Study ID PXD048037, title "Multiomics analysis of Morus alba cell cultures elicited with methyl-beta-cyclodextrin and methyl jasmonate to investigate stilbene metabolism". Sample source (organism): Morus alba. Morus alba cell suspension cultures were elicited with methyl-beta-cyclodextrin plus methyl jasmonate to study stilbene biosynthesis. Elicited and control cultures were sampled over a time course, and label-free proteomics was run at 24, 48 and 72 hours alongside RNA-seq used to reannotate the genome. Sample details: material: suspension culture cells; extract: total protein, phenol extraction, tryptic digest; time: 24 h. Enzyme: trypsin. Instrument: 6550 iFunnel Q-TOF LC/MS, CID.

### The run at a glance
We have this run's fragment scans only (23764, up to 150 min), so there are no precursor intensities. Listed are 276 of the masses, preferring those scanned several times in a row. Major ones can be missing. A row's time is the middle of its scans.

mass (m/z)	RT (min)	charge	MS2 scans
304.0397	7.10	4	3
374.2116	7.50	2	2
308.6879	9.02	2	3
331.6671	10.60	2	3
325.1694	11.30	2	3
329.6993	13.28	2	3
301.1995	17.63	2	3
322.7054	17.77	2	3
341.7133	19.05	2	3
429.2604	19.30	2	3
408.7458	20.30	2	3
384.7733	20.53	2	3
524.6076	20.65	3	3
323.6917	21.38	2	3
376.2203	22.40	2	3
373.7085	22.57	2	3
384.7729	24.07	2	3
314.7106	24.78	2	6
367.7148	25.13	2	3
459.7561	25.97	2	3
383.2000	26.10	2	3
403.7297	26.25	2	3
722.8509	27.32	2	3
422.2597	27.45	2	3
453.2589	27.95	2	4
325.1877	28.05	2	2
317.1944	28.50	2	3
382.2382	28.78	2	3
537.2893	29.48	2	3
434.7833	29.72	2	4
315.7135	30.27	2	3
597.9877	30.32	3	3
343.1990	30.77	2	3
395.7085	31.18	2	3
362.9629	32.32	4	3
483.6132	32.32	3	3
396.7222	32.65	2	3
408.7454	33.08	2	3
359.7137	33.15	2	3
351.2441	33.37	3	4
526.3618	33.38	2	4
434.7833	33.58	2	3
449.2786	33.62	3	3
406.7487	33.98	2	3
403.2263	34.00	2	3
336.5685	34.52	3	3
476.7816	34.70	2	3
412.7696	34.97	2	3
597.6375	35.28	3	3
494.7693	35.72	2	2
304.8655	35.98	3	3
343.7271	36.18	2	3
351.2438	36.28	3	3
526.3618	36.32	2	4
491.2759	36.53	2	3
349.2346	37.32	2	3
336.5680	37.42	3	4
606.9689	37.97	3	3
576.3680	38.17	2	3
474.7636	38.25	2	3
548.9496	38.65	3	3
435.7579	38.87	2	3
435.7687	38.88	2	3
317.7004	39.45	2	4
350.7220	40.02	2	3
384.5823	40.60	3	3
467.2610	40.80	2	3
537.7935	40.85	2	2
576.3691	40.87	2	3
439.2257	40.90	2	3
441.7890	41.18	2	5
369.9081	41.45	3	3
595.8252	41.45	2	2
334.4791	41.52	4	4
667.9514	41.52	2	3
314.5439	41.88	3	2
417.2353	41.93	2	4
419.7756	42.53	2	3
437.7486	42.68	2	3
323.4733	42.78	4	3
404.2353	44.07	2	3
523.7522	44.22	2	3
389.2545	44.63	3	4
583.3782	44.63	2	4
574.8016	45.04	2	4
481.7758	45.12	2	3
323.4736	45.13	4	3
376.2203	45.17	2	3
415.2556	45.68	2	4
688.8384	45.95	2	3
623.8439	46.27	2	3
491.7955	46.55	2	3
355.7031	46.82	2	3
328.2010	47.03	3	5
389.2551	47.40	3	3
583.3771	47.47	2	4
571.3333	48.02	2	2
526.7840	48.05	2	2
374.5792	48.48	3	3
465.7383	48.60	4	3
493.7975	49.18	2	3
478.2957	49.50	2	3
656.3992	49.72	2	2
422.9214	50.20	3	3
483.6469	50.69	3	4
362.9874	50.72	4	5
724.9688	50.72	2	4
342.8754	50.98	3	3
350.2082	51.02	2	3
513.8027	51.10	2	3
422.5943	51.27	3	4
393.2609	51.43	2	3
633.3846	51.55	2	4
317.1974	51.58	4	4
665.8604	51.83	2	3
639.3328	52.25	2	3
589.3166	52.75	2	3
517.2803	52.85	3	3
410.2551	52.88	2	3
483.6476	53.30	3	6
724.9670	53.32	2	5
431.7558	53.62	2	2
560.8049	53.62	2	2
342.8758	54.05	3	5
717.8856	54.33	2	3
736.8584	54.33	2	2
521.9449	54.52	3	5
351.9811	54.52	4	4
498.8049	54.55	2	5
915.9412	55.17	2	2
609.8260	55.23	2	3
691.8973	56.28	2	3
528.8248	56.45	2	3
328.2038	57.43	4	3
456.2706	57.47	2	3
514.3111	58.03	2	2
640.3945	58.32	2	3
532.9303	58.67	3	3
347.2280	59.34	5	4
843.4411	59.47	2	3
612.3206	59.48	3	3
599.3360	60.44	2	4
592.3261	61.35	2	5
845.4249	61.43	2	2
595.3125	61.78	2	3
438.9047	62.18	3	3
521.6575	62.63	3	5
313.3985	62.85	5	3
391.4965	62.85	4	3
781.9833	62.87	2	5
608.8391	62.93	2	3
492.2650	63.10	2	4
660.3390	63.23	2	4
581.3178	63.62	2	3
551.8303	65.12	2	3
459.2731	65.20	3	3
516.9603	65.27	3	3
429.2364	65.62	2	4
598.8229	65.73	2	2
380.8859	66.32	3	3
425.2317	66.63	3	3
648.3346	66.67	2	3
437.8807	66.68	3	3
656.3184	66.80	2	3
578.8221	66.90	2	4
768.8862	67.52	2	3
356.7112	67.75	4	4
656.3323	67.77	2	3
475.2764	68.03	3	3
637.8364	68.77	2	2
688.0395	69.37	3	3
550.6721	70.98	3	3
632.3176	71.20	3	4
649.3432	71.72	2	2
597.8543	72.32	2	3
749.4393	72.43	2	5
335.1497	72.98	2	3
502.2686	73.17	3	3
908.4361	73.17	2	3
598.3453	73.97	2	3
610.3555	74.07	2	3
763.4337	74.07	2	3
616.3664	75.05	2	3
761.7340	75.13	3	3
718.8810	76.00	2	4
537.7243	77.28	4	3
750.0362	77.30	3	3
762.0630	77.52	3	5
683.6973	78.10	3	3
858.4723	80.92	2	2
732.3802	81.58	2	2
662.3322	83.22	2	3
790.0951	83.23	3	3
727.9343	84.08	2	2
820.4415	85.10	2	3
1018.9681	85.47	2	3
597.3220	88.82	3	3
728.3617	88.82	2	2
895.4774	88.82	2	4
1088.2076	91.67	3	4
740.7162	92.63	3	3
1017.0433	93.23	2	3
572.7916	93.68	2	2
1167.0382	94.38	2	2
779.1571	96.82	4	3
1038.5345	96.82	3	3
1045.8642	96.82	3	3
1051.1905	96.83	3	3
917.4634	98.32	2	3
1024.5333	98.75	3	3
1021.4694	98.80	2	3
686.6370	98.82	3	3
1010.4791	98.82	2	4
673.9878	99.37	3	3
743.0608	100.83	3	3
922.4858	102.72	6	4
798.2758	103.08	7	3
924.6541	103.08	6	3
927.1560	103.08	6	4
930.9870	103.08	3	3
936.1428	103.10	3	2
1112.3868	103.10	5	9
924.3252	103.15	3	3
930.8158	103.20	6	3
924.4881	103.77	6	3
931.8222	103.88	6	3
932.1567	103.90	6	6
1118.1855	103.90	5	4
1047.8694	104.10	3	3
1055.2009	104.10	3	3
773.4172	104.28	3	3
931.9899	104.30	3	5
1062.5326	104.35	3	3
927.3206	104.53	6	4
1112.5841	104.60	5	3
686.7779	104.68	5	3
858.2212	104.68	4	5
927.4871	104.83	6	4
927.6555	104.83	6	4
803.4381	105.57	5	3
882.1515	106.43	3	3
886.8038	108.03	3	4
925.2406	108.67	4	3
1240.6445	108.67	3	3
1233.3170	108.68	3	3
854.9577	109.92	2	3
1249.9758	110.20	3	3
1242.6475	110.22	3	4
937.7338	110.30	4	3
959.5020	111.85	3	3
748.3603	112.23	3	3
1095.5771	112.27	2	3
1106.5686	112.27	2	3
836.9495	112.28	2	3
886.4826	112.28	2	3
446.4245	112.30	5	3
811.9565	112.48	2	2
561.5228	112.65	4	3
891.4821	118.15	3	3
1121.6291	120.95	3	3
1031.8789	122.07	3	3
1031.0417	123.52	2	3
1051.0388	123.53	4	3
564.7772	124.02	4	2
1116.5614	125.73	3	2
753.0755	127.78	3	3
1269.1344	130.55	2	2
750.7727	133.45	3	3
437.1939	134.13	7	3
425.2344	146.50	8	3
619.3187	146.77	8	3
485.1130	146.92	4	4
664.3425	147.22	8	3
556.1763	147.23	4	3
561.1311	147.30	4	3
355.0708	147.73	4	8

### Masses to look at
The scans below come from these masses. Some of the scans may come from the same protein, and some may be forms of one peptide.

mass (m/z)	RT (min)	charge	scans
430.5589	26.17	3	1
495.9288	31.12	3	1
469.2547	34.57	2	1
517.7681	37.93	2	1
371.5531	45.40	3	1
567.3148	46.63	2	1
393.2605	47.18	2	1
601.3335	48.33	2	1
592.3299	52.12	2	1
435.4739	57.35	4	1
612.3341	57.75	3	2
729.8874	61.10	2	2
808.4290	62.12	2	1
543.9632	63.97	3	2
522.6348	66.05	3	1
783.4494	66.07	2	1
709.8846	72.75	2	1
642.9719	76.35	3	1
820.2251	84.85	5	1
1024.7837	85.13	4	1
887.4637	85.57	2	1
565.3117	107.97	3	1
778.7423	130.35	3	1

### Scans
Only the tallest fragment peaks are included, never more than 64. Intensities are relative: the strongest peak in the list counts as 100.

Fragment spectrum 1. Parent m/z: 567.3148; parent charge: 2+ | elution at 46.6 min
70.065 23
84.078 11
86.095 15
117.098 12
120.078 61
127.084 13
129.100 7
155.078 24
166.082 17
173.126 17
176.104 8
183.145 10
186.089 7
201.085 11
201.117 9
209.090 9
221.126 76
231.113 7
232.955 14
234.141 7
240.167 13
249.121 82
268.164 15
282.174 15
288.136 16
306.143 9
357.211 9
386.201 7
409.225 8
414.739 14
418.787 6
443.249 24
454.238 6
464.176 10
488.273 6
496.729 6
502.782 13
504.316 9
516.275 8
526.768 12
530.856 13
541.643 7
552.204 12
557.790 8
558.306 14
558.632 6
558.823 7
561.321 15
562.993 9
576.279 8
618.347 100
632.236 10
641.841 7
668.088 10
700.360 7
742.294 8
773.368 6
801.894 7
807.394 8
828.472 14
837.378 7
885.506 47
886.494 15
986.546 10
What each peak is: y2 = 234.141 | y6 = 618.347 | y8 = 828.472 | y8 2+ = 414.739 | y9 = 885.506 | y9 2+ = 443.249 | y10 = 986.546 | b2 = 249.121 | b3 = 306.143 | b5 = 516.275 | b7 = 700.360 | y1-H2O = 129.100 | y7-H2O 2+ = 357.211 | b2-H2O = 231.113 | b3-H2O = 288.136 | a2 = 221.126 | p-H2O 2+ = 558.306 | internal GPI = 268.164 | imm P = 70.065 | imm L/I = 86.095 | imm F = 120.078
Leading candidate: FTGPIPSSISK (confidence 99%)

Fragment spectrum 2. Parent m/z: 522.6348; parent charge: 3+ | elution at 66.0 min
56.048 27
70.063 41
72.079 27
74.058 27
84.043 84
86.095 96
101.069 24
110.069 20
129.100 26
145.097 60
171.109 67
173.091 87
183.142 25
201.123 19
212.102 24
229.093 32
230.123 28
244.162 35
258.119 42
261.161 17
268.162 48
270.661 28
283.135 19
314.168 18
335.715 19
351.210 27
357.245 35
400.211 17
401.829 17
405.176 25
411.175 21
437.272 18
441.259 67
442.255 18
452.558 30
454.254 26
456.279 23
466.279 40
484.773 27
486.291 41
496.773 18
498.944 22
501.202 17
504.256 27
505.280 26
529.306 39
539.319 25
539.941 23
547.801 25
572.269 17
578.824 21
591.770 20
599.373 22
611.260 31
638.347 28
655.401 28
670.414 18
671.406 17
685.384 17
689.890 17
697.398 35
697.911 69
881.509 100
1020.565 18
What each peak is: y1 2+ = 74.058 | y2 = 244.162 | y3 = 357.245 | y4 = 486.291 | y5 = 599.373 | y6 = 670.414 | y6 2+ = 335.715 | y8 = 881.509 | y8 2+ = 441.259 | y9 2+ = 505.280 | y13 2+ = 697.398 | b2 = 173.091 | b5 = 456.279 | b7 = 685.384 | y1-H2O = 129.100 | y9-NH3 2+ = 496.773 | b3-H2O = 268.162 | b6-H2O = 539.319 | a2 = 145.097 | internal AIE = 314.168 | internal PNAIEL = 638.347 | imm P = 70.063 | imm E-H2O = 84.043 | imm L/I = 86.095 | imm Q = 101.069
Leading candidate: ATLGLTQPNAIELPK (confidence 99%)

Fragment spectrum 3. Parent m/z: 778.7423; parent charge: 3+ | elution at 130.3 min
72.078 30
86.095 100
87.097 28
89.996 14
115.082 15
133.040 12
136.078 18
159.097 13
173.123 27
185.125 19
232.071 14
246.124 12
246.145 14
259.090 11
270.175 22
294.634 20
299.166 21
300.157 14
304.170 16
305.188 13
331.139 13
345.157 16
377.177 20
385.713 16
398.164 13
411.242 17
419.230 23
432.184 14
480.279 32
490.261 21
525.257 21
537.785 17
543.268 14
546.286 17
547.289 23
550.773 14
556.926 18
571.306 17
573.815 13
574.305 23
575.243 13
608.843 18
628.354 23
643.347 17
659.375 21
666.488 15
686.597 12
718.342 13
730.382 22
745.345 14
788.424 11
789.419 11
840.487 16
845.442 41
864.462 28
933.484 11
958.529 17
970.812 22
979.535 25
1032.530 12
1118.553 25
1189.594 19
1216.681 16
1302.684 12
What each peak is: y4 = 546.286 | y5 = 659.375 | y6 = 788.424 | y7 = 845.442 | y8 = 958.529 | y9 = 1118.553 | y10 = 1189.594 | y11 = 1302.684 | y18 2+ = 979.535 | b4 = 377.177 | b5 = 490.261 | b10 = 933.484 | b11 = 1032.530 | b13 = 1216.681 | y6-H2O 2+ = 385.713 | y9-H2O 2+ = 550.773 | b8-H2O = 745.345 | internal EGL = 300.157 | internal AYAL = 419.230 | imm V = 72.078 | imm L/I = 86.095 | imm Y = 136.078
Leading candidate: AAYALSEGLGVIAC[+57.0215]IGELLEER (confidence 99%)

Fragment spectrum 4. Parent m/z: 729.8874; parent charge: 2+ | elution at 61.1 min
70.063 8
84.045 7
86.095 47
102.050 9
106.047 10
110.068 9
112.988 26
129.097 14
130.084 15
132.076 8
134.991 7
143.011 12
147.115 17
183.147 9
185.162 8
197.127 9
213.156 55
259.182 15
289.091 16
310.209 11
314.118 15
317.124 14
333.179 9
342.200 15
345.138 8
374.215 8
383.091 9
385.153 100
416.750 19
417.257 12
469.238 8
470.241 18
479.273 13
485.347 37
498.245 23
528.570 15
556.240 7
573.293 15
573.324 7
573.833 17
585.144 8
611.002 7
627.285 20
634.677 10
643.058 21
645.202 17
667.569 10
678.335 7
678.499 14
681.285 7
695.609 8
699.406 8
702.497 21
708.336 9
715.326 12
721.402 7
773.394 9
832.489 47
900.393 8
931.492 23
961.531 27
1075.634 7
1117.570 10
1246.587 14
What each peak is: y1 = 147.115 | y3 = 333.179 | y10 = 1117.570 | y11 = 1246.587 | b2 = 213.156 | b3 = 342.200 | b8 = 900.393 | y1-NH3 = 130.084 | a2 = 185.162 | imm L/I = 86.095
Leading candidate: IVEWEGGELIGEK (confidence 90%)

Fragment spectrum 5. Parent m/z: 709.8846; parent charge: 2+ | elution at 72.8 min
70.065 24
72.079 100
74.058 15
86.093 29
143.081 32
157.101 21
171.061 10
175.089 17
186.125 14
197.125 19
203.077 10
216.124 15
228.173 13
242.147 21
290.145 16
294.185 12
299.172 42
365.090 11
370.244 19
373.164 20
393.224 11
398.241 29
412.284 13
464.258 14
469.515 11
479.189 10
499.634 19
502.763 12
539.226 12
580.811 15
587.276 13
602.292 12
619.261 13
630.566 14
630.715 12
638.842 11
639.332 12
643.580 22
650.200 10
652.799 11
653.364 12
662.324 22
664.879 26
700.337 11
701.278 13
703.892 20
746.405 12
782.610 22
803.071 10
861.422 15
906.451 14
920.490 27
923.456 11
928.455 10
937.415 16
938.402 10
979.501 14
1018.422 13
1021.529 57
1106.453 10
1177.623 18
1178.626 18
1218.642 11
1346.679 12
What each peak is: y3 = 393.224 | y4 = 464.258 | y8 = 920.490 | y9 = 1021.529 | y11 = 1177.623 | y12 2+ = 638.842 | b2 = 143.081 | b3 = 242.147 | b4 = 299.172 | b5 = 398.241 | y9-NH3 2+ = 502.763 | y11-NH3 2+ = 580.811 | a5 = 370.244 | imm V = 72.079 | y11 isotope = 1178.626
Leading candidate: AAVGVTDEVLAFAR (confidence 99%)

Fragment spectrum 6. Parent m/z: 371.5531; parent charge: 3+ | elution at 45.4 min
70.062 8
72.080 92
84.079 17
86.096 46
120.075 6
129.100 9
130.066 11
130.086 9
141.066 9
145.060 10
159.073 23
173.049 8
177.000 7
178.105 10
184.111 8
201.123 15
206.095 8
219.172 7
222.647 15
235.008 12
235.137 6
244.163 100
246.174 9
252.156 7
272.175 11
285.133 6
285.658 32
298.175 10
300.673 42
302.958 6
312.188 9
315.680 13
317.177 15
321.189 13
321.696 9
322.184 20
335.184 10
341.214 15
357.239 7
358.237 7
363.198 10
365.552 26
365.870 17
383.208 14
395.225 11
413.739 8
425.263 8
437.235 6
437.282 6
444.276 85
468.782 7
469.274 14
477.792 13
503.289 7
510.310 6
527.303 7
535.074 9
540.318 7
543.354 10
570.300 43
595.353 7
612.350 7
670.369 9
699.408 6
What each peak is: y4 = 444.276 | y4 2+ = 222.647 | y5 = 543.354 | y5 2+ = 272.175 | b5 = 570.300 | b5 2+ = 285.658 | b6 2+ = 335.184 | y1-NH3 = 130.086 | p-H2O 3+ = 365.552 | p-NH3 3+ = 365.870 | internal IPS = 298.175 | imm V = 72.080 | imm L/I = 86.096
Leading candidate: LERNGVIPSK (confidence 45%)

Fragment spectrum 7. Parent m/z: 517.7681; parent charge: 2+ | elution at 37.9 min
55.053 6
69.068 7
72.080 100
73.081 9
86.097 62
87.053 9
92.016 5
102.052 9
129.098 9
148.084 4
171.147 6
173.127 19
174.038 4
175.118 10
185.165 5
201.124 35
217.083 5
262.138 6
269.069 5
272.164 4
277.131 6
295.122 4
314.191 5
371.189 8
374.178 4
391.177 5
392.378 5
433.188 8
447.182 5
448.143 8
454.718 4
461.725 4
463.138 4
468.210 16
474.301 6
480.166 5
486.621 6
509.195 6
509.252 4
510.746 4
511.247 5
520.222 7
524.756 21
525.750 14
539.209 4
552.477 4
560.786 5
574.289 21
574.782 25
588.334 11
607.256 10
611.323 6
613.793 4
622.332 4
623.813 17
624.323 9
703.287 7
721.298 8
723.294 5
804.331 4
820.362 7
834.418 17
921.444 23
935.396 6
What each peak is: y1 = 175.118 | y4 = 474.301 | y7 = 834.418 | y8 = 921.444 | b2 = 201.124 | a2 = 173.127 | p-NH3 2+ = 509.252 | imm V = 72.080 | imm L/I = 86.097
Leading candidate: ISDMNSLVR (confidence 95%)

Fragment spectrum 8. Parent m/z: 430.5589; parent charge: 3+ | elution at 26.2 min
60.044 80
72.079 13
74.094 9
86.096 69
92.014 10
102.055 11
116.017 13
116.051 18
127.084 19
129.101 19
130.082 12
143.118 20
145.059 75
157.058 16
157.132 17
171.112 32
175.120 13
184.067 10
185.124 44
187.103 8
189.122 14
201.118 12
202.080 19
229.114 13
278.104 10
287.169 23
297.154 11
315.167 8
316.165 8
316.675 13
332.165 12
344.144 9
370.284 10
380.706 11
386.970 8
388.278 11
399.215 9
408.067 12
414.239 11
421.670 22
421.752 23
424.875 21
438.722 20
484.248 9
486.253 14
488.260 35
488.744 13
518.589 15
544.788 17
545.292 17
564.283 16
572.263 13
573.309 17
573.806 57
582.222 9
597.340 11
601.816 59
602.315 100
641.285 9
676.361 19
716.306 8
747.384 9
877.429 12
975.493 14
What each peak is: y6 = 747.384 | y7 2+ = 438.722 | y8 = 975.493 | y8 2+ = 488.260 | y9 2+ = 544.788 | y10 2+ = 573.309 | y11 2+ = 601.816 | b2 = 145.059 | b3 = 202.080 | b4 = 315.167 | b5 = 414.239 | y1-H2O = 129.101 | y3-H2O = 370.284 | b4-H2O = 297.154 | a1 = 60.044 | a4 = 287.169 | p-NH3 3+ = 424.875 | internal VED = 344.144 | internal DEKL = 486.253 | imm V = 72.079 | imm L/I = 86.096 | imm E = 102.055 | y9 2+ isotope = 545.292
Leading candidate: SGGLVEDDEKLK (confidence 99%)

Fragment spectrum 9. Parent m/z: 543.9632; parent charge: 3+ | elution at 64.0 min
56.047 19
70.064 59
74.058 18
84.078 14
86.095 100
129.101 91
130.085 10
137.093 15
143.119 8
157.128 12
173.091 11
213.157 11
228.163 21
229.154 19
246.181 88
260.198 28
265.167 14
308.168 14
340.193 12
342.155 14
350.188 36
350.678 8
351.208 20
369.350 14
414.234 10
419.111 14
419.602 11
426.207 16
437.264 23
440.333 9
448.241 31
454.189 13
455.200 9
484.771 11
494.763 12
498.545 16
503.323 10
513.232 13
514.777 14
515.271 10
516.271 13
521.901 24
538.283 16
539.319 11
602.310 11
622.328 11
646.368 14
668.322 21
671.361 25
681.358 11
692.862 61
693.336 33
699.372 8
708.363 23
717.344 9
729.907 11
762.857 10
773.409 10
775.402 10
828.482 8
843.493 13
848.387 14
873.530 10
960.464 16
What each peak is: y2 = 246.181 | y6 = 602.310 | y7 = 699.372 | y7 2+ = 350.188 | y8 2+ = 414.234 | y12 2+ = 671.361 | b3 = 426.207 | b8 2+ = 514.777 | b12 2+ = 692.862 | y1-H2O = 129.101 | y1-NH3 = 130.085 | y2-NH3 = 229.154 | y7-H2O = 681.358 | b5-H2O = 622.328 | p-NH3 3+ = 538.283 | imm P = 70.064 | imm L/I = 86.095
Leading candidate: [+27.9949]-FIHLTYKPPSGDVK (confidence 35%)

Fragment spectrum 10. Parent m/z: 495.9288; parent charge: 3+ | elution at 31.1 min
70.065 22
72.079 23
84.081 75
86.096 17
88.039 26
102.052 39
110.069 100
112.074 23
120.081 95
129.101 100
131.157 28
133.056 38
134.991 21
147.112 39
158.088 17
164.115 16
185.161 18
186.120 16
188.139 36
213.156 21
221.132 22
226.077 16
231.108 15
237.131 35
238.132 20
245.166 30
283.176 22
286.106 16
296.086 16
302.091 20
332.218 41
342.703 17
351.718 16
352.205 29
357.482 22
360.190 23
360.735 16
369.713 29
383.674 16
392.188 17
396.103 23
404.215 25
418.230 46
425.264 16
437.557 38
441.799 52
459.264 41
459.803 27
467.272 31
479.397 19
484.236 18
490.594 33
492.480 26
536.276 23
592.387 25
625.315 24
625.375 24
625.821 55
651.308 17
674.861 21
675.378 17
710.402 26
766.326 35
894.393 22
What each peak is: y1 = 147.112 | y5 = 592.387 | y7 2+ = 418.230 | y11 2+ = 625.315 | y12 2+ = 674.861 | b2 = 237.131 | b5 = 536.276 | b6 = 651.308 | b7 = 766.326 | b7 2+ = 383.674 | b8 = 894.393 | y1-H2O = 129.101 | y6-NH3 2+ = 352.205 | imm V = 72.079 | imm K-NH3 = 84.081 | imm L/I = 86.096 | imm D = 88.039 | imm H = 110.069 | imm F = 120.081
Leading candidate: HVIGEDDQFIGKK (confidence 99%)

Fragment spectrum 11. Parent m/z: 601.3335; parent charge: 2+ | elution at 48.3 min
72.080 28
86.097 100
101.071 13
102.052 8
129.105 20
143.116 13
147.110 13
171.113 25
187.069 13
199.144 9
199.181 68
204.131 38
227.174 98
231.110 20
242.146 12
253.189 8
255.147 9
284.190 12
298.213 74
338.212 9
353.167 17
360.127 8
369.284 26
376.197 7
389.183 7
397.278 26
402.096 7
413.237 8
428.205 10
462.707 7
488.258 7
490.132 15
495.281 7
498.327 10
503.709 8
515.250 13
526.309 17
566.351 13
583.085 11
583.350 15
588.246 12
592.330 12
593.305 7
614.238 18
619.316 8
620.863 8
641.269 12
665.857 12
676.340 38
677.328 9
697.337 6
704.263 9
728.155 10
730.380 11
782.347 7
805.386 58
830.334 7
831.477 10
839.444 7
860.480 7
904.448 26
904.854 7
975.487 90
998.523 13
What each peak is: y1 = 147.110 | y2 = 204.131 | y7 = 676.340 | y8 = 805.386 | y9 = 904.448 | y10 = 975.487 | y10 2+ = 488.258 | b2 = 227.174 | b3 = 298.213 | b4 = 397.278 | b10 = 998.523 | a2 = 199.181 | a4 = 369.284 | p-H2O 2+ = 592.330 | internal AV-CO = 143.116 | internal AV = 171.113 | internal ALG = 242.146 | internal LAVE = 413.237 | imm V = 72.080 | imm L/I = 86.097
Leading candidate: LLAVENCAALGK (confidence 99%)

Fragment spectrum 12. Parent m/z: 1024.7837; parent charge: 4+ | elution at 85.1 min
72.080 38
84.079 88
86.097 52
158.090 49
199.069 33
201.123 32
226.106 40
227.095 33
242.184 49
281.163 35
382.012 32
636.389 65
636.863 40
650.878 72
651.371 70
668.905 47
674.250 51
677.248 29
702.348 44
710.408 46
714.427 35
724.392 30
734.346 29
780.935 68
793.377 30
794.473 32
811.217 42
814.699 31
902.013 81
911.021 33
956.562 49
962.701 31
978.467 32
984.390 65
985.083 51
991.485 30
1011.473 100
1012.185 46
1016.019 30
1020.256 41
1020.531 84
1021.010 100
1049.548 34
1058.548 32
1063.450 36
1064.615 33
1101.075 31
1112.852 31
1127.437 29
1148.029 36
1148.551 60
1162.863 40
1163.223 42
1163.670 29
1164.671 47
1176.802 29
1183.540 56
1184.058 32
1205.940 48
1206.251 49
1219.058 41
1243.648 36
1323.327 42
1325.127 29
What each peak is: y11 = 1058.548 | y22 2+ = 1148.029 | y23 2+ = 1183.540 | y24 2+ = 1219.058 | y26 2+ = 1325.127 | y28 3+ = 978.467 | y29 3+ = 1011.473 | b11 = 1064.615 | b12 = 1163.670 | b13 2+ = 650.878 | b14 2+ = 724.392 | b15 2+ = 780.935 | p-H2O 4+ = 1020.256 | p-NH3 4+ = 1020.531 | imm V = 72.080 | imm L/I = 86.097
Leading candidate: AIGQIKPAGVEVHFIVAAC[+57.0215]ENMISGTGMRPGDIVTASNGK (confidence 60%)

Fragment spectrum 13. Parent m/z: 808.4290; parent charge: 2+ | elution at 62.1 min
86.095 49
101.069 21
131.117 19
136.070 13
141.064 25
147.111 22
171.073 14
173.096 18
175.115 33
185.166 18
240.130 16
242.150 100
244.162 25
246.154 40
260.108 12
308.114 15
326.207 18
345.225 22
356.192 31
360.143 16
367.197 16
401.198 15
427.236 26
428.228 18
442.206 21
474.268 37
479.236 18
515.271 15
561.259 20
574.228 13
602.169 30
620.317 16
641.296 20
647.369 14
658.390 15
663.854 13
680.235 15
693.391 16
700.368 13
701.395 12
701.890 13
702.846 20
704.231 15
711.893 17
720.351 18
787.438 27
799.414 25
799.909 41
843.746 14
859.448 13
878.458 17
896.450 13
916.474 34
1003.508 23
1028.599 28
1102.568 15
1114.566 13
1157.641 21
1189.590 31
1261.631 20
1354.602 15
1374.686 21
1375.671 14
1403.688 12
What each peak is: y2 = 246.154 | y4 = 474.268 | y6 = 658.390 | y7 = 787.438 | y8 = 916.474 | y10 = 1102.568 | y11 = 1189.590 | y13 = 1374.686 | b2 = 242.150 | b3 = 356.192 | b4 = 427.236 | b7 = 700.368 | p-H2O 2+ = 799.414 | p-NH3 2+ = 799.909 | imm L/I = 86.095 | imm Q = 101.069
Leading candidate: LQNASSVEEALDIAR (confidence 90%)

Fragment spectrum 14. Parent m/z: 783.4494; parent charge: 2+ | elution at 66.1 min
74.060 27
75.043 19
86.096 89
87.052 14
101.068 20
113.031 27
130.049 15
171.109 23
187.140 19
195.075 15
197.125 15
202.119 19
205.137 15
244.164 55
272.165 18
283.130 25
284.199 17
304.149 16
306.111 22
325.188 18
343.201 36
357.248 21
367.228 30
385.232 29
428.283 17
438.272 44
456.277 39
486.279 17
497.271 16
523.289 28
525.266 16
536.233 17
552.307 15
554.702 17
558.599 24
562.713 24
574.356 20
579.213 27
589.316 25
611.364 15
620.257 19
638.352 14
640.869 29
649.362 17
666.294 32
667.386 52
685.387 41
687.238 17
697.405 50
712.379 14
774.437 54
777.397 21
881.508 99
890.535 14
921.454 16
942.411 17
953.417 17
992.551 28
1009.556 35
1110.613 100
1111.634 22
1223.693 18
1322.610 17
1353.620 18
Same neutral mass as scan 2, in a different charge state and at about the same time. The peaks in common include that scan's b5, b7, y2, y3, y8 and y13 2+.
What each peak is: y2 = 244.164 | y3 = 357.248 | y8 = 881.508 | y9 = 1009.556 | y10 = 1110.613 | y11 = 1223.693 | y12 2+ = 640.869 | y13 2+ = 697.405 | b4 = 343.201 | b5 = 456.277 | b7 = 685.387 | y9-NH3 = 992.551 | b4-H2O = 325.188 | b5-H2O = 438.272 | b7-H2O = 667.386 | a5 = 428.283 | p-H2O 2+ = 774.437 | internal LGL = 284.199 | internal PNAIE = 525.266 | internal PNAIEL = 638.352 | imm T = 74.060 | imm L/I = 86.096
Leading candidate: ATLGLTQPNAIELPK (confidence 99%)

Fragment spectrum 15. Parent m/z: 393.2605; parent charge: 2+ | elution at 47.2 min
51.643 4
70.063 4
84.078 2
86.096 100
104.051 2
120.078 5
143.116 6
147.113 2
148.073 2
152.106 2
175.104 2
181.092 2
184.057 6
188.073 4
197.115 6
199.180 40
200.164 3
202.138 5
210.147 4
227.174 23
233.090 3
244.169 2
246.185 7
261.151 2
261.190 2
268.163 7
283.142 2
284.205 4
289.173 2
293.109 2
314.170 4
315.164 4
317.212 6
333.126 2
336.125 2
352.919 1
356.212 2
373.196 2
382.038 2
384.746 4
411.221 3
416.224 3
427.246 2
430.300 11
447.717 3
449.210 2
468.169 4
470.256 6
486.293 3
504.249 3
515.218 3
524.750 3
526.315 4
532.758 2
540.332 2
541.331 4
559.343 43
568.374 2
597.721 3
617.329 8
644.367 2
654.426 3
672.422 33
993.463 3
What each peak is: y1 = 147.113 | y2 = 246.185 | y3 = 317.212 | y4 = 430.300 | y5 = 559.343 | y6 = 672.422 | b2 = 227.174 | b3 = 356.212 | b5 = 540.332 | y5-H2O = 541.331 | y6-H2O = 654.426 | a2 = 199.180 | p-NH3 2+ = 384.746 | internal ELA = 314.170 | imm L/I = 86.096
Leading candidate: ILELAVK (confidence 85%)

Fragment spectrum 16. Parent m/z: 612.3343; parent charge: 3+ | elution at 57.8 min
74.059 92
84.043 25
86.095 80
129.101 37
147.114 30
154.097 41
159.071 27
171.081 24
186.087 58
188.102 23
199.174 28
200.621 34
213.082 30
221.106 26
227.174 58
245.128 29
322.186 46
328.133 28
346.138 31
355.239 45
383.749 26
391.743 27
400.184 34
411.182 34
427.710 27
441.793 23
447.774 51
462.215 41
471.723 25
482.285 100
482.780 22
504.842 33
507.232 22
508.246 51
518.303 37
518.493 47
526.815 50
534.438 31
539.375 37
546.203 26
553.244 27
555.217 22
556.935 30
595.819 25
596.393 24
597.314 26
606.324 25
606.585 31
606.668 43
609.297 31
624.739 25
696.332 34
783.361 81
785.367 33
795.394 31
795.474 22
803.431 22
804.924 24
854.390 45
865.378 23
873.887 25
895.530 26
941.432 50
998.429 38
What each peak is: y2 = 322.186 | y4 = 508.246 | y5 = 609.297 | y6 = 696.332 | y7 = 783.361 | y8 = 854.390 | y8 2+ = 427.710 | y9 = 941.432 | b5 = 539.375 | b6 = 596.393 | b7 2+ = 355.239 | b8 2+ = 383.749 | b9 2+ = 447.774 | b11 2+ = 526.815 | y9-H2O 2+ = 462.215 | b10-H2O 2+ = 482.285 | b10-NH3 2+ = 482.780 | b11-NH3 2+ = 518.303 | p-H2O 3+ = 606.324 | imm T = 74.059 | imm L/I = 86.095
Leading candidate: RVGLIGLGQSASSTADFR (confidence 99%)

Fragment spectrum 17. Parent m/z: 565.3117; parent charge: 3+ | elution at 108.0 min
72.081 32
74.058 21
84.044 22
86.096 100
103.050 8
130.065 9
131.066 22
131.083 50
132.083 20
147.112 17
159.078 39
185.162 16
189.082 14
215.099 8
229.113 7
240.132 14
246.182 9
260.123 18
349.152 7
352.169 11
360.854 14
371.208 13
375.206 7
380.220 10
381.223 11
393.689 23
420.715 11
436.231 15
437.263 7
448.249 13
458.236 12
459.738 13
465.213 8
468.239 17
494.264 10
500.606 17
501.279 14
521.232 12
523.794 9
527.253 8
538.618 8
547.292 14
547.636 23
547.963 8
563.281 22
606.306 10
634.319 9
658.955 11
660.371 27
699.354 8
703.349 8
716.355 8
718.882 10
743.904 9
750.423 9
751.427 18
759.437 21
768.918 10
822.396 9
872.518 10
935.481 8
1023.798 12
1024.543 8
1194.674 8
What each peak is: y1 = 147.112 | y2 = 246.182 | y5 = 660.371 | y6 = 759.437 | y6 2+ = 380.220 | y7 = 872.518 | b2 = 159.078 | b3 = 260.123 | b6 = 521.232 | b7 = 634.319 | b9 = 822.396 | b10 = 935.481 | b8-H2O = 703.349 | a2 = 131.083 | imm V = 72.081 | imm E-H2O = 84.044 | imm L/I = 86.096
Leading candidate: SATGFGISTLVEWVVK (confidence 99%)

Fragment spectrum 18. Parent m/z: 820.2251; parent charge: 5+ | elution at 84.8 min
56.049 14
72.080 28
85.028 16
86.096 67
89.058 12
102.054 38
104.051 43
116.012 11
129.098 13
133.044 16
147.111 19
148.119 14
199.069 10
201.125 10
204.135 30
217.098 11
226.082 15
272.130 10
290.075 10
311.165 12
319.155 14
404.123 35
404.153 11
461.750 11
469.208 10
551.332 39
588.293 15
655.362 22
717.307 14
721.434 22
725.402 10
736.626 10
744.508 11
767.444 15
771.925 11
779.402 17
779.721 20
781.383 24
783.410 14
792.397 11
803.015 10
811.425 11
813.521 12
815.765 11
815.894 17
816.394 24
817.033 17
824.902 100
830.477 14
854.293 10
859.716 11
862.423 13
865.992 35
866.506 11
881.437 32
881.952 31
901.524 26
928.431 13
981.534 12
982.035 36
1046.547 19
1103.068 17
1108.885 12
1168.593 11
What each peak is: y1 = 147.111 | y2 = 204.135 | y3 = 319.155 | y16 2+ = 781.383 | y17 2+ = 824.902 | y18 2+ = 881.437 | b16 2+ = 830.477 | b17 2+ = 865.992 | b18 2+ = 901.524 | b19 2+ = 981.534 | b21 2+ = 1103.068 | b22 2+ = 1168.593 | b22 3+ = 779.402 | y17-H2O 2+ = 815.894 | y17-NH3 2+ = 816.394 | internal C[+57.0215]EN = 404.123 | imm V = 72.080 | imm L/I = 86.096 | imm E = 102.054 | imm M = 104.051 | imm C(cam) = 133.044
Leading candidate: AIGQIKPAGVEVHFIVAAC[+57.0215]ENMISGTGMRPGDIVTASN[+0.9840]GK (confidence 80%)

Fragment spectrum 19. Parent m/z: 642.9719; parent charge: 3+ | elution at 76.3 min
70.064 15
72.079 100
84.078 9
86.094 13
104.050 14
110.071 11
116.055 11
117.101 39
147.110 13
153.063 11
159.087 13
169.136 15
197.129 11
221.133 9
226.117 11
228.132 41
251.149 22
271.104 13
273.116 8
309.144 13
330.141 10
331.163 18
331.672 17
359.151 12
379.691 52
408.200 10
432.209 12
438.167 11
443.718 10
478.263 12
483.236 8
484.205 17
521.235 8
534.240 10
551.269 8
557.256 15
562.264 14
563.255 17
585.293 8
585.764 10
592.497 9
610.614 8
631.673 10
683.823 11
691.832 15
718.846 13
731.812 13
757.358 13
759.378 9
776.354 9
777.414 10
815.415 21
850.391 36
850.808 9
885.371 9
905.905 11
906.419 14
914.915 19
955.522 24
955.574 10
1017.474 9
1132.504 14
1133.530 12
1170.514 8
What each peak is: y1 = 147.110 | y4 = 562.264 | y5 2+ = 331.163 | y6 2+ = 379.691 | y7 = 815.415 | y7 2+ = 408.200 | y8 2+ = 443.718 | y9 = 1017.474 | y10 = 1132.504 | y12 2+ = 691.832 | y13 2+ = 757.358 | y14 2+ = 850.391 | b2 = 228.132 | b8 2+ = 521.235 | b13 2+ = 776.354 | y3-NH3 = 359.151 | y4-NH3 2+ = 273.116 | y15-NH3 2+ = 905.905 | internal PV = 197.129 | internal AGP = 226.117 | internal HI = 251.149 | imm P = 70.064 | imm V = 72.079 | imm L/I = 86.094 | imm M = 104.050 | imm H = 110.071
Leading candidate: VQWMHIDMAGPVWNDK (confidence 99%)

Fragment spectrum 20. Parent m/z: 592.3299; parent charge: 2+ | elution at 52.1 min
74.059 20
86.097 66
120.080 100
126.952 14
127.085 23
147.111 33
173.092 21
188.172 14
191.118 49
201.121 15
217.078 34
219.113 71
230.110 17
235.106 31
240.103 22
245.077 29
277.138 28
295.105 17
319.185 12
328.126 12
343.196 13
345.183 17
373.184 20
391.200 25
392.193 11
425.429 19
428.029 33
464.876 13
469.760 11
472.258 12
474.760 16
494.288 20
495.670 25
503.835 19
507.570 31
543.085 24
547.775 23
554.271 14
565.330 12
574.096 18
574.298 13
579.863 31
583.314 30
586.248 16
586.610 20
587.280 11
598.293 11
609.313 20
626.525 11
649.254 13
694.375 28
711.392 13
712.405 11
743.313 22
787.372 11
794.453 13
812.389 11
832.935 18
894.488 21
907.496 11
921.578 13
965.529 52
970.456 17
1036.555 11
What each peak is: y1 = 147.111 | y5 = 565.330 | y6 = 694.375 | y8 = 894.488 | y9 = 965.529 | y10 = 1036.555 | b2 = 219.113 | b4 = 391.200 | y9-NH3 2+ = 474.760 | b4-H2O = 373.184 | b5-H2O = 472.258 | a2 = 191.118 | p-H2O 2+ = 583.314 | internal AATV = 343.196 | imm T = 74.059 | imm L/I = 86.097 | imm F = 120.080
Leading candidate: FAATVEPAHLK (confidence 98%)

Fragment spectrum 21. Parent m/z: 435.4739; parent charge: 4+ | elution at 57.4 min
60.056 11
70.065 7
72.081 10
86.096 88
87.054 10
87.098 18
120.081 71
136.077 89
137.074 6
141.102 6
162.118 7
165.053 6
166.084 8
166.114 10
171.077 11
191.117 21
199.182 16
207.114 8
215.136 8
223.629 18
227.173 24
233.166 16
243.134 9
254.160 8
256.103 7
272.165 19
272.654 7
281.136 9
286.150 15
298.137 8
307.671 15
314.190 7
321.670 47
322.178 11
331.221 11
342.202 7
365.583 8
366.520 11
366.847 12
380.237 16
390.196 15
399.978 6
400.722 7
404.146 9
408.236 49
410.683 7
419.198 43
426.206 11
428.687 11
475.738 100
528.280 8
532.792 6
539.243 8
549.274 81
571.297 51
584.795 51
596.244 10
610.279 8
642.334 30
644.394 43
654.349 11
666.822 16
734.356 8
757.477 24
What each peak is: y2 = 331.221 | y2 2+ = 166.114 | y3 2+ = 223.629 | y4 2+ = 281.136 | y6 2+ = 419.198 | y7 2+ = 475.738 | y8 2+ = 549.274 | y8 3+ = 366.520 | y9 2+ = 584.795 | y9 3+ = 390.196 | b2 = 254.160 | b4 = 408.236 | b5 = 571.297 | b5 2+ = 286.150 | b6 = 642.334 | b6 2+ = 321.670 | y2-NH3 = 314.190 | y6-NH3 2+ = 410.683 | y12-H2O 2+ = 734.356 | internal LE = 243.134 | imm P = 70.065 | imm L/I = 86.096 | imm F = 120.081 | imm Y = 136.077 | imm L/I isotope = 87.098
Leading candidate: RPPGYAFLEFDDRR (confidence 99%)

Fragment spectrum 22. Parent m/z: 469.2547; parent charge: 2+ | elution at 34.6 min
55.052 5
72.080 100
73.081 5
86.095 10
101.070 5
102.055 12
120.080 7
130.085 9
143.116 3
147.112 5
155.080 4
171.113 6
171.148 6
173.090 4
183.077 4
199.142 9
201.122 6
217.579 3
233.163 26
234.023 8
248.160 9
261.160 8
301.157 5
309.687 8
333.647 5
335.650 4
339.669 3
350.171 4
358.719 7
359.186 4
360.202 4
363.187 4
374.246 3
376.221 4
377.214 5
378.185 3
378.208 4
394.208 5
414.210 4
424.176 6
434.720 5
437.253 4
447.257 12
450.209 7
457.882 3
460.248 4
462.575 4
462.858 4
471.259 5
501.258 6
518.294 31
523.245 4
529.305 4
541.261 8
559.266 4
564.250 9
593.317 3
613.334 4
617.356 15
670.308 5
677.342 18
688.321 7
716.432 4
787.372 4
What each peak is: no ion series assigned
Leading candidate: unidentified

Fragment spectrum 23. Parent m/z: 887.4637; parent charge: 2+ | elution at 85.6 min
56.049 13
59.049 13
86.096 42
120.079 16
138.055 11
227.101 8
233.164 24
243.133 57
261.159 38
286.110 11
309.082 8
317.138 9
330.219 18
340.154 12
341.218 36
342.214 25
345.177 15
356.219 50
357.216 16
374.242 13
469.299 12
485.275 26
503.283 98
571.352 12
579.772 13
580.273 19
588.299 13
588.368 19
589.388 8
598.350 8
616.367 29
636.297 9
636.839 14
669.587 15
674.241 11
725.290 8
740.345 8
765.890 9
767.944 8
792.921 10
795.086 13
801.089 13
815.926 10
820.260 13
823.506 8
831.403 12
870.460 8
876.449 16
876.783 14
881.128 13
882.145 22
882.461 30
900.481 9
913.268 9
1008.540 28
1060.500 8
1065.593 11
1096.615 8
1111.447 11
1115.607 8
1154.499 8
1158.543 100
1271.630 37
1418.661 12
What each peak is: y3 = 341.218 | y10 = 1158.543 | y10 2+ = 579.772 | y11 = 1271.630 | b2 = 243.133 | b3 = 356.219 | b4 = 503.283 | b5 = 616.367 | b4-H2O = 485.275 | b5-H2O = 598.350 | internal PE = 227.101 | internal LF-CO = 233.164 | internal LF = 261.159 | internal LFL = 374.242 | imm L/I = 86.096 | imm F = 120.079
Leading candidate: LELFLPEEYPMAPPK (confidence 90%)

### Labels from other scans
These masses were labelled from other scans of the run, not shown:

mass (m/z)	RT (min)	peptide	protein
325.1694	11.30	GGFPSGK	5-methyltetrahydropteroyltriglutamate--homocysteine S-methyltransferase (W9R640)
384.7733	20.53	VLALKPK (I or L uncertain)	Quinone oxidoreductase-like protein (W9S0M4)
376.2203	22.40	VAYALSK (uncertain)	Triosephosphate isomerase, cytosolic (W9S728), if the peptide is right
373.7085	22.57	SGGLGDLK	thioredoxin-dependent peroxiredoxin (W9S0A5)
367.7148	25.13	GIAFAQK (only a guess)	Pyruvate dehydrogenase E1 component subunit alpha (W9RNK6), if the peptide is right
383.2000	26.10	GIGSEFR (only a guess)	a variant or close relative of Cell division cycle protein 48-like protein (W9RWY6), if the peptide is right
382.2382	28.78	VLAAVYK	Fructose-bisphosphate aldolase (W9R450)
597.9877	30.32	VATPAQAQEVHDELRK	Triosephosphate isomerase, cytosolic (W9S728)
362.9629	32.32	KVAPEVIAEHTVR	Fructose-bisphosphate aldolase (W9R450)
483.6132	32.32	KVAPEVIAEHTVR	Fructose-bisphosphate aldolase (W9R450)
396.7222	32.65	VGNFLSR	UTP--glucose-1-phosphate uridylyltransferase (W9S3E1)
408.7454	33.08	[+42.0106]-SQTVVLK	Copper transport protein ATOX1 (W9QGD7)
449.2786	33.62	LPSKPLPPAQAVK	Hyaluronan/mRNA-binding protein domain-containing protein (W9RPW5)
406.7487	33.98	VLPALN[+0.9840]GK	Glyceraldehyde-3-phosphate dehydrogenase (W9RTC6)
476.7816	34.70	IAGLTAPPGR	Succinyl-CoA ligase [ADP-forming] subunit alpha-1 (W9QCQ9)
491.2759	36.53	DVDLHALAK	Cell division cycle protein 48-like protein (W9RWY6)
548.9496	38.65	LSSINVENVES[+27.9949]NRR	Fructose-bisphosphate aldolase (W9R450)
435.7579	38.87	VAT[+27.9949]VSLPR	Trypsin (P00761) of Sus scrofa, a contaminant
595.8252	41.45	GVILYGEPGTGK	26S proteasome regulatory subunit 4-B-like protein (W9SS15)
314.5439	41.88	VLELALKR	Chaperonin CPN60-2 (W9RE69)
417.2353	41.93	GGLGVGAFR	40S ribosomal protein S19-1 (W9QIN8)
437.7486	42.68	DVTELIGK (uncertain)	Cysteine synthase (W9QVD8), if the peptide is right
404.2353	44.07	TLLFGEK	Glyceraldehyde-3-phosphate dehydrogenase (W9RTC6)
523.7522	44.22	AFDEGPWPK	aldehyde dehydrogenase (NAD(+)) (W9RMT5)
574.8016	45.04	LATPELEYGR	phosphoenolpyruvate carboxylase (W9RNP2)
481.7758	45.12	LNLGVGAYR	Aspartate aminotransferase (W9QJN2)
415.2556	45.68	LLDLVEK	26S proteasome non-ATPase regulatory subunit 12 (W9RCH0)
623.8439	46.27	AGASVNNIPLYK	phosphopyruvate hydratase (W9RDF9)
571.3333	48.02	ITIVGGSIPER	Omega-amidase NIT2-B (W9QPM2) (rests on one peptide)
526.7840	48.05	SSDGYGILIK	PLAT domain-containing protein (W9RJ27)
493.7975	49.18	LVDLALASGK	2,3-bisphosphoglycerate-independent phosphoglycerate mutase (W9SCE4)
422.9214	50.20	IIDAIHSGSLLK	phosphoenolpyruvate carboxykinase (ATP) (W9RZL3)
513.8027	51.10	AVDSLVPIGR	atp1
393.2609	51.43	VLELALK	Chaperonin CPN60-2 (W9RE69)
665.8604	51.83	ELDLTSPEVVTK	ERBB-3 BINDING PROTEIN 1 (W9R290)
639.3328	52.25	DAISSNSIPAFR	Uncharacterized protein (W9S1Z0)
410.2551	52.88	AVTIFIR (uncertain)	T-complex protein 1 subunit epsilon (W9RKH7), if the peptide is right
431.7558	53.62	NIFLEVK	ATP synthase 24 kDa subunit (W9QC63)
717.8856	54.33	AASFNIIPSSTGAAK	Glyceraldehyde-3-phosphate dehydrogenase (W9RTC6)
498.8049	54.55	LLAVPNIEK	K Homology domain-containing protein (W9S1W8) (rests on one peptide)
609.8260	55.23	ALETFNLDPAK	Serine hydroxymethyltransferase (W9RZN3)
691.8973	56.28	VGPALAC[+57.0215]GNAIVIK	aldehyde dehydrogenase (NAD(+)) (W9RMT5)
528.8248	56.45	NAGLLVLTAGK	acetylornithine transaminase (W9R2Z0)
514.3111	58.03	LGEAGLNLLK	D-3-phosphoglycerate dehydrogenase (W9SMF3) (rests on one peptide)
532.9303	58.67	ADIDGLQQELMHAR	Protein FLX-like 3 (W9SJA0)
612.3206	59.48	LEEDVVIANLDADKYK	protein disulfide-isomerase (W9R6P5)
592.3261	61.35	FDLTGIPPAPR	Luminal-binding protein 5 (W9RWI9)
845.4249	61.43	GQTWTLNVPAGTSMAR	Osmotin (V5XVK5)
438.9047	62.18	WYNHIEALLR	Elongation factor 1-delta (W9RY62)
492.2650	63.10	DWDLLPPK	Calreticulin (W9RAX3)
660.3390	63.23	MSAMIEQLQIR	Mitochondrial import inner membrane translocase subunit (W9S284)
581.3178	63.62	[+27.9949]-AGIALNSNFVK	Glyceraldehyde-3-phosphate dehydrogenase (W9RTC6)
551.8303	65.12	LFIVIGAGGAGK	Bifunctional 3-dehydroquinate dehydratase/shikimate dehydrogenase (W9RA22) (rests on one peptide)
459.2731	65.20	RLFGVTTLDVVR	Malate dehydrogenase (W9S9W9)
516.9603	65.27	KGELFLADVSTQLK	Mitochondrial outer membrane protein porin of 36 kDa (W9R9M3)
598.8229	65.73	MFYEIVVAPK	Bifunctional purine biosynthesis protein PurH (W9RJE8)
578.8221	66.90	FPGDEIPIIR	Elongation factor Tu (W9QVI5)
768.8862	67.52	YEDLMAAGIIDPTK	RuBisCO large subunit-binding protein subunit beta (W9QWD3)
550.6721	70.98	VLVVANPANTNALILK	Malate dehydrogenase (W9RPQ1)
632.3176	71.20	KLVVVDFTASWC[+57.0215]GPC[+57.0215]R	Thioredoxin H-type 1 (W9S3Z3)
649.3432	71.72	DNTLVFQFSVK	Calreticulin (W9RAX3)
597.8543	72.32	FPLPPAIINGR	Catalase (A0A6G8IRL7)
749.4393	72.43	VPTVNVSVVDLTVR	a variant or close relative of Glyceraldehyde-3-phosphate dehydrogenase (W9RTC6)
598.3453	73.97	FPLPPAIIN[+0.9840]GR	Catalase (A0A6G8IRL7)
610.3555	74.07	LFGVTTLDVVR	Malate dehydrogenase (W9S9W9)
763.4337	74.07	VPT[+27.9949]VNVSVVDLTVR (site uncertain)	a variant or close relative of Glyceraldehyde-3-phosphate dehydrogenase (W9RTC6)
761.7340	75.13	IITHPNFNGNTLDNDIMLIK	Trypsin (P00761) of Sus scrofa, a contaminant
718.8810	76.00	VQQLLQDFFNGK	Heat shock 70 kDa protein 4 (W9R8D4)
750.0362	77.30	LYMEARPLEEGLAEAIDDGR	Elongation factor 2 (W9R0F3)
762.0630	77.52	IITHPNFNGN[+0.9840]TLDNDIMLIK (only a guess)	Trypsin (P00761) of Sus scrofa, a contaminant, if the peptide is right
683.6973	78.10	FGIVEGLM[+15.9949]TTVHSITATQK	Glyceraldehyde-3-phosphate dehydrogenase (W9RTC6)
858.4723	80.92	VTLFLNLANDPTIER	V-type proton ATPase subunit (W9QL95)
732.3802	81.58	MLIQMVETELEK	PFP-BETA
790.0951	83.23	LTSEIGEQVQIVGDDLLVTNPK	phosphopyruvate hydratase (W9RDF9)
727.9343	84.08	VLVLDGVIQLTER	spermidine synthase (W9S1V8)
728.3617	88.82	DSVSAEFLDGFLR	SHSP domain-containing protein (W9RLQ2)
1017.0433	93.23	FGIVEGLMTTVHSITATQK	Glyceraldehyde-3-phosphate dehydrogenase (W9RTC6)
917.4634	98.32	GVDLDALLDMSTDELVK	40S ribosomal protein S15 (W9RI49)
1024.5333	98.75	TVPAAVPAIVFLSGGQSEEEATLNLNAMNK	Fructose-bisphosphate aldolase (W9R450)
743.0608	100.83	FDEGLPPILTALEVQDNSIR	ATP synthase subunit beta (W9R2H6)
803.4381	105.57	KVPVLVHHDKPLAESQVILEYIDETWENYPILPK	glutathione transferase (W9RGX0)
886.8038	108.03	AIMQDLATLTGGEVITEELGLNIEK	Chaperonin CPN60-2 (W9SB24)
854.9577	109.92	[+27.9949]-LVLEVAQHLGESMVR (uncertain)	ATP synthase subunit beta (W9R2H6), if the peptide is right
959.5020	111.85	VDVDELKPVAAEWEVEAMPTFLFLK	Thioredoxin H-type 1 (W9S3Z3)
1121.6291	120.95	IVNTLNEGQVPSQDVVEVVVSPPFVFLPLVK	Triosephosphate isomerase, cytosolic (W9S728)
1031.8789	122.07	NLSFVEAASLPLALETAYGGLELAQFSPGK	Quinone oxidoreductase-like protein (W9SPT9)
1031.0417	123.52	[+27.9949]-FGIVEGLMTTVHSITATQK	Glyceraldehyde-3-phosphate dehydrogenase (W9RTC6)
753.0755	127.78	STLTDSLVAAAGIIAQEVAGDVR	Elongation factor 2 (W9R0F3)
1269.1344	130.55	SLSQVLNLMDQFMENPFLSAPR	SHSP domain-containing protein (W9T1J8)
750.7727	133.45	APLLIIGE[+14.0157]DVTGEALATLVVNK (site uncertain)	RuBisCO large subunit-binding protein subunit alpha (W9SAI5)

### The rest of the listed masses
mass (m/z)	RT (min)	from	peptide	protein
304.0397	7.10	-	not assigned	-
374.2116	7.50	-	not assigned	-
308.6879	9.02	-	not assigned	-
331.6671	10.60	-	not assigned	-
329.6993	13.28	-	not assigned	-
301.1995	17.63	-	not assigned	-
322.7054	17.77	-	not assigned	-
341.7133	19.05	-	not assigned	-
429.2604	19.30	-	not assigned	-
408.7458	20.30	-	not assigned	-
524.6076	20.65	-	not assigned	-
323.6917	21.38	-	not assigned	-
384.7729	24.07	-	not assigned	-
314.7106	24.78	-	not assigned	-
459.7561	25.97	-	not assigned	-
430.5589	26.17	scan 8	SGGLVEDDEKLK	Hsp70-binding protein 1 (W9RWP5)
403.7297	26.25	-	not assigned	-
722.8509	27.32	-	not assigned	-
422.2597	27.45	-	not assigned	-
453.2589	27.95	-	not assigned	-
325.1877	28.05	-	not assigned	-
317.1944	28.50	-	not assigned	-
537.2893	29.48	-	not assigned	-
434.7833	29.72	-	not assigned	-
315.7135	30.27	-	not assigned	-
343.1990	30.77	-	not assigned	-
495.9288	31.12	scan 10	HVIGEDDQFIGKK	Triosephosphate isomerase (W9R6S4)
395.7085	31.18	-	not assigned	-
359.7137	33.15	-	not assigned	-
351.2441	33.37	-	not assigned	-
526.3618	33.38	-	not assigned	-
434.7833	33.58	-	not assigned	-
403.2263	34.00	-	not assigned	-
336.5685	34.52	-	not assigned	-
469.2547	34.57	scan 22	not assigned	-
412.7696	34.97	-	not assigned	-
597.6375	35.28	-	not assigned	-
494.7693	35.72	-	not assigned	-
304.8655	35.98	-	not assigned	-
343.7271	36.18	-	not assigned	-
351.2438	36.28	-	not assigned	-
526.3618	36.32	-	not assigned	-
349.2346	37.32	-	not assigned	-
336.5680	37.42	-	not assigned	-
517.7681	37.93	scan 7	ISDMNSLVR	Chaperonin CPN60-like 2 (W9SI39)
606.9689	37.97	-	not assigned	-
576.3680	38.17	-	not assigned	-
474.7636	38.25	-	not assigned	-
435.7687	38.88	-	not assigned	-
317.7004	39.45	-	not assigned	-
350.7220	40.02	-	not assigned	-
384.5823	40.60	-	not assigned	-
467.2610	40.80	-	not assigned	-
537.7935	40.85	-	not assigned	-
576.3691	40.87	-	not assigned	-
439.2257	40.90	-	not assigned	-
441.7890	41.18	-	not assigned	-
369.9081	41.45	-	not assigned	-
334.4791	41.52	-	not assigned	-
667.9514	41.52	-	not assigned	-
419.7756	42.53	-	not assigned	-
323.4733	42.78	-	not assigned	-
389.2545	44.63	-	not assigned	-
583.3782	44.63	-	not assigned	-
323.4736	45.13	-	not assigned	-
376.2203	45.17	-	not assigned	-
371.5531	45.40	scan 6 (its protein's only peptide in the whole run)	LERNGVIPSK (only a guess)	Subtilisin-like protease (W9R162), if the peptide is right (rests on one peptide)
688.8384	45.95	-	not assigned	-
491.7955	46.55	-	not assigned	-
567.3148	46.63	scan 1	FTGPIPSSISK	DNA-damage-repair/toleration protein (W9SHL7)
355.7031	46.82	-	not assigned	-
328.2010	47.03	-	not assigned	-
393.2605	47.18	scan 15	ILELAVK	Chaperonin CPN60-like 2 (W9SI39)
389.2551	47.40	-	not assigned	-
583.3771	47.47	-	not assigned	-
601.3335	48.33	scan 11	LLAVENCAALGK	Serine/threonine-protein phosphatase 2A 65 kDa regulatory subunit A beta isoform (W9S8G9)
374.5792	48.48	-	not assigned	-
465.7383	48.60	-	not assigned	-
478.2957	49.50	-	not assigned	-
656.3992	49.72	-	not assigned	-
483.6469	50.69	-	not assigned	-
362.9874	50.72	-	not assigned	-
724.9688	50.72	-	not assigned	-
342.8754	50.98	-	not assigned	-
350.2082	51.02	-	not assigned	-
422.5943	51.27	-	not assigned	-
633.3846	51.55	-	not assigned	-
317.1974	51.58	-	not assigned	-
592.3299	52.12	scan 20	FAATVEPAHLK	Serine/threonine-protein phosphatase 2A 65 kDa regulatory subunit A beta isoform (W9S8G9)
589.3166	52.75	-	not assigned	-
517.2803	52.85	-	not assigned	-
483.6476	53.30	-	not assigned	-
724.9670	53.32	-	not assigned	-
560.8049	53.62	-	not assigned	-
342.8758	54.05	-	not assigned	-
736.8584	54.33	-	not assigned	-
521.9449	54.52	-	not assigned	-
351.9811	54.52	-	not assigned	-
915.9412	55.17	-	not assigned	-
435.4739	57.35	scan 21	RPPGYAFLEFDDRR	Serine/arginine-rich splicing factor 7 (W9RD44)
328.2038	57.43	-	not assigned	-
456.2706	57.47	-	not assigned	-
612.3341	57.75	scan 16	RVGLIGLGQSASSTADFR	Leucine aminopeptidase 3 (W9RX96)
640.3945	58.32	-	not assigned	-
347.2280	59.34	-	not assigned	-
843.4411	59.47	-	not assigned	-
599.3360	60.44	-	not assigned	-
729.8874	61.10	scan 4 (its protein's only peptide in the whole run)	IVEWEGGELIGEK	Beta-glucosidase 42 (W9SBV6) (rests on one peptide)
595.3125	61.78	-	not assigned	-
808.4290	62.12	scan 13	LQNASSVEEALDIAR	monodehydroascorbate reductase (NADH) (W9QH91)
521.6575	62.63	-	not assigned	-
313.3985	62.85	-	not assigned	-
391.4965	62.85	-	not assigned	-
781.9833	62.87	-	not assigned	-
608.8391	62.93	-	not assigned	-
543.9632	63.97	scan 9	[+27.9949]-FIHLTYKPPSGDVK (only a guess)	Leucine aminopeptidase 3 (W9RX96), if the peptide is right
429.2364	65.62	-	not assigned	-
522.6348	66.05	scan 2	ATLGLTQPNAIELPK	Leucine aminopeptidase 3 (W9RX96)
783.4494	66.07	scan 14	ATLGLTQPNAIELPK	Leucine aminopeptidase 3 (W9RX96)
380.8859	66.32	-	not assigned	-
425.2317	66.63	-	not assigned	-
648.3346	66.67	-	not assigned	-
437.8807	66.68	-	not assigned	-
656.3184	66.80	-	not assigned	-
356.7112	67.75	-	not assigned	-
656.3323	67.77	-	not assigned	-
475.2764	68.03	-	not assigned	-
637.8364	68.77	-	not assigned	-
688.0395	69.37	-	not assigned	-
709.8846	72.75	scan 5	AAVGVTDEVLAFAR	BSD domain-containing protein (W9S629)
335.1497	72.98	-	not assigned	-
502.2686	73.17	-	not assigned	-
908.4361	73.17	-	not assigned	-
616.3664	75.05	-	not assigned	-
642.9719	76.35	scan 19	VQWMHIDMAGPVWNDK	Leucine aminopeptidase 3 (W9RX96)
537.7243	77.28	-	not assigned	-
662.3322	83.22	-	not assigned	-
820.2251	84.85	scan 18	AIGQIKPAGVEVHFIVAAC[+57.0215]ENMISGTGMRPGDIVTASN[+0.9840]GK (uncertain)	Leucine aminopeptidase 3 (W9RX96), if the peptide is right
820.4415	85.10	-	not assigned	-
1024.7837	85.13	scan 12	AIGQIKPAGVEVHFIVAAC[+57.0215]ENMISGTGMRPGDIVTASNGK (uncertain)	Leucine aminopeptidase 3 (W9RX96), if the peptide is right
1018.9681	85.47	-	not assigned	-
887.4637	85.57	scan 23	LELFLPEEYPMAPPK	E2 ubiquitin-conjugating enzyme (W9RHZ4)
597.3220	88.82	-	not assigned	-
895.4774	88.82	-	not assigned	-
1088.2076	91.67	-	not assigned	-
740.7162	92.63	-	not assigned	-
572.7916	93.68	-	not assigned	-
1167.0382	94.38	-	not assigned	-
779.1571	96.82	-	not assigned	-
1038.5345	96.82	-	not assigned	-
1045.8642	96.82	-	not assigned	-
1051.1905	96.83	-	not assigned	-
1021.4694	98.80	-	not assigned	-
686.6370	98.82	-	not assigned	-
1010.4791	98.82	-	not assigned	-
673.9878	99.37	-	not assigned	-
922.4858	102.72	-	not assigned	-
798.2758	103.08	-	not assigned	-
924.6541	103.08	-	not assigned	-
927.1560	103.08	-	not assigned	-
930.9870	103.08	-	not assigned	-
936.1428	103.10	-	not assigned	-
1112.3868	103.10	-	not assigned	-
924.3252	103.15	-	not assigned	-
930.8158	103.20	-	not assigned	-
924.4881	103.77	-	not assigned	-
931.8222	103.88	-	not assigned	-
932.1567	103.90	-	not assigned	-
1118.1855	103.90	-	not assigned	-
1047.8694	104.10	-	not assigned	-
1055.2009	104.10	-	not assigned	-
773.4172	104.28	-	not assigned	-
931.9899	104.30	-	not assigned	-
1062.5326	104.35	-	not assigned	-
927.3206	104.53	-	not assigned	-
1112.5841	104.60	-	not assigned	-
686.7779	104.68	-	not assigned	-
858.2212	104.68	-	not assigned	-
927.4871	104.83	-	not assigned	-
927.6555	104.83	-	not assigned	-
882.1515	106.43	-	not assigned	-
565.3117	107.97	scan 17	SATGFGISTLVEWVVK	Leucine aminopeptidase 3 (W9RX96)
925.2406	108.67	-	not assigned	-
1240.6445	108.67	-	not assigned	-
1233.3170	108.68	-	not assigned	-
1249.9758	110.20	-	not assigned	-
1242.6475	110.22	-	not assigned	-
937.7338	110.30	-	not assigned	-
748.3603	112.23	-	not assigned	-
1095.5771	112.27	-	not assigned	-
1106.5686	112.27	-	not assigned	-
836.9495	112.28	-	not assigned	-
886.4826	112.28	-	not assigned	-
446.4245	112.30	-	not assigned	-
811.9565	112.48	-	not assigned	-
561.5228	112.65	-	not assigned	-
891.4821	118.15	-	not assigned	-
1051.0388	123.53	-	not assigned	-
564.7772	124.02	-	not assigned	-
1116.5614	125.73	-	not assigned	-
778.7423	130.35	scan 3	AAYALSEGLGVIAC[+57.0215]IGELLEER	Triosephosphate isomerase (W9R6S4)
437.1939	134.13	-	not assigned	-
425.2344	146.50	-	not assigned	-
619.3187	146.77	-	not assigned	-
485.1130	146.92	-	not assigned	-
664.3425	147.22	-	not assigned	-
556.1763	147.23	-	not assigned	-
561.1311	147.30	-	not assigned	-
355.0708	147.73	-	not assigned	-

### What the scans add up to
- Scans 2, 14, 16, 17 and 19: 4 peptides of Leucine aminopeptidase 3 (L484_002874, W9RX96, Morus notabilis). These scans cover residues 61-75, 154-171, 543-558 and 561-576 of its 579 residues. Scans 9, 12 and 18 may belong here too.
- Scans 3 and 10: 2 peptides of Triosephosphate isomerase (L484_024951, W9R6S4, Morus notabilis). These scans cover residues 169-203 of its 324 residues.
- Scans 7 and 15: 2 peptides of Chaperonin CPN60-like 2 (L484_005105, W9SI39, Morus notabilis). These scans cover residues 212-227 of its 528 residues.
- Scans 11 and 20: 2 peptides of Serine/threonine-protein phosphatase 2A 65 kDa regulatory subunit A beta isoform (L484_007859, W9S8G9, Morus notabilis). These scans cover residues 190-200 and 220-231 of its 362 residues.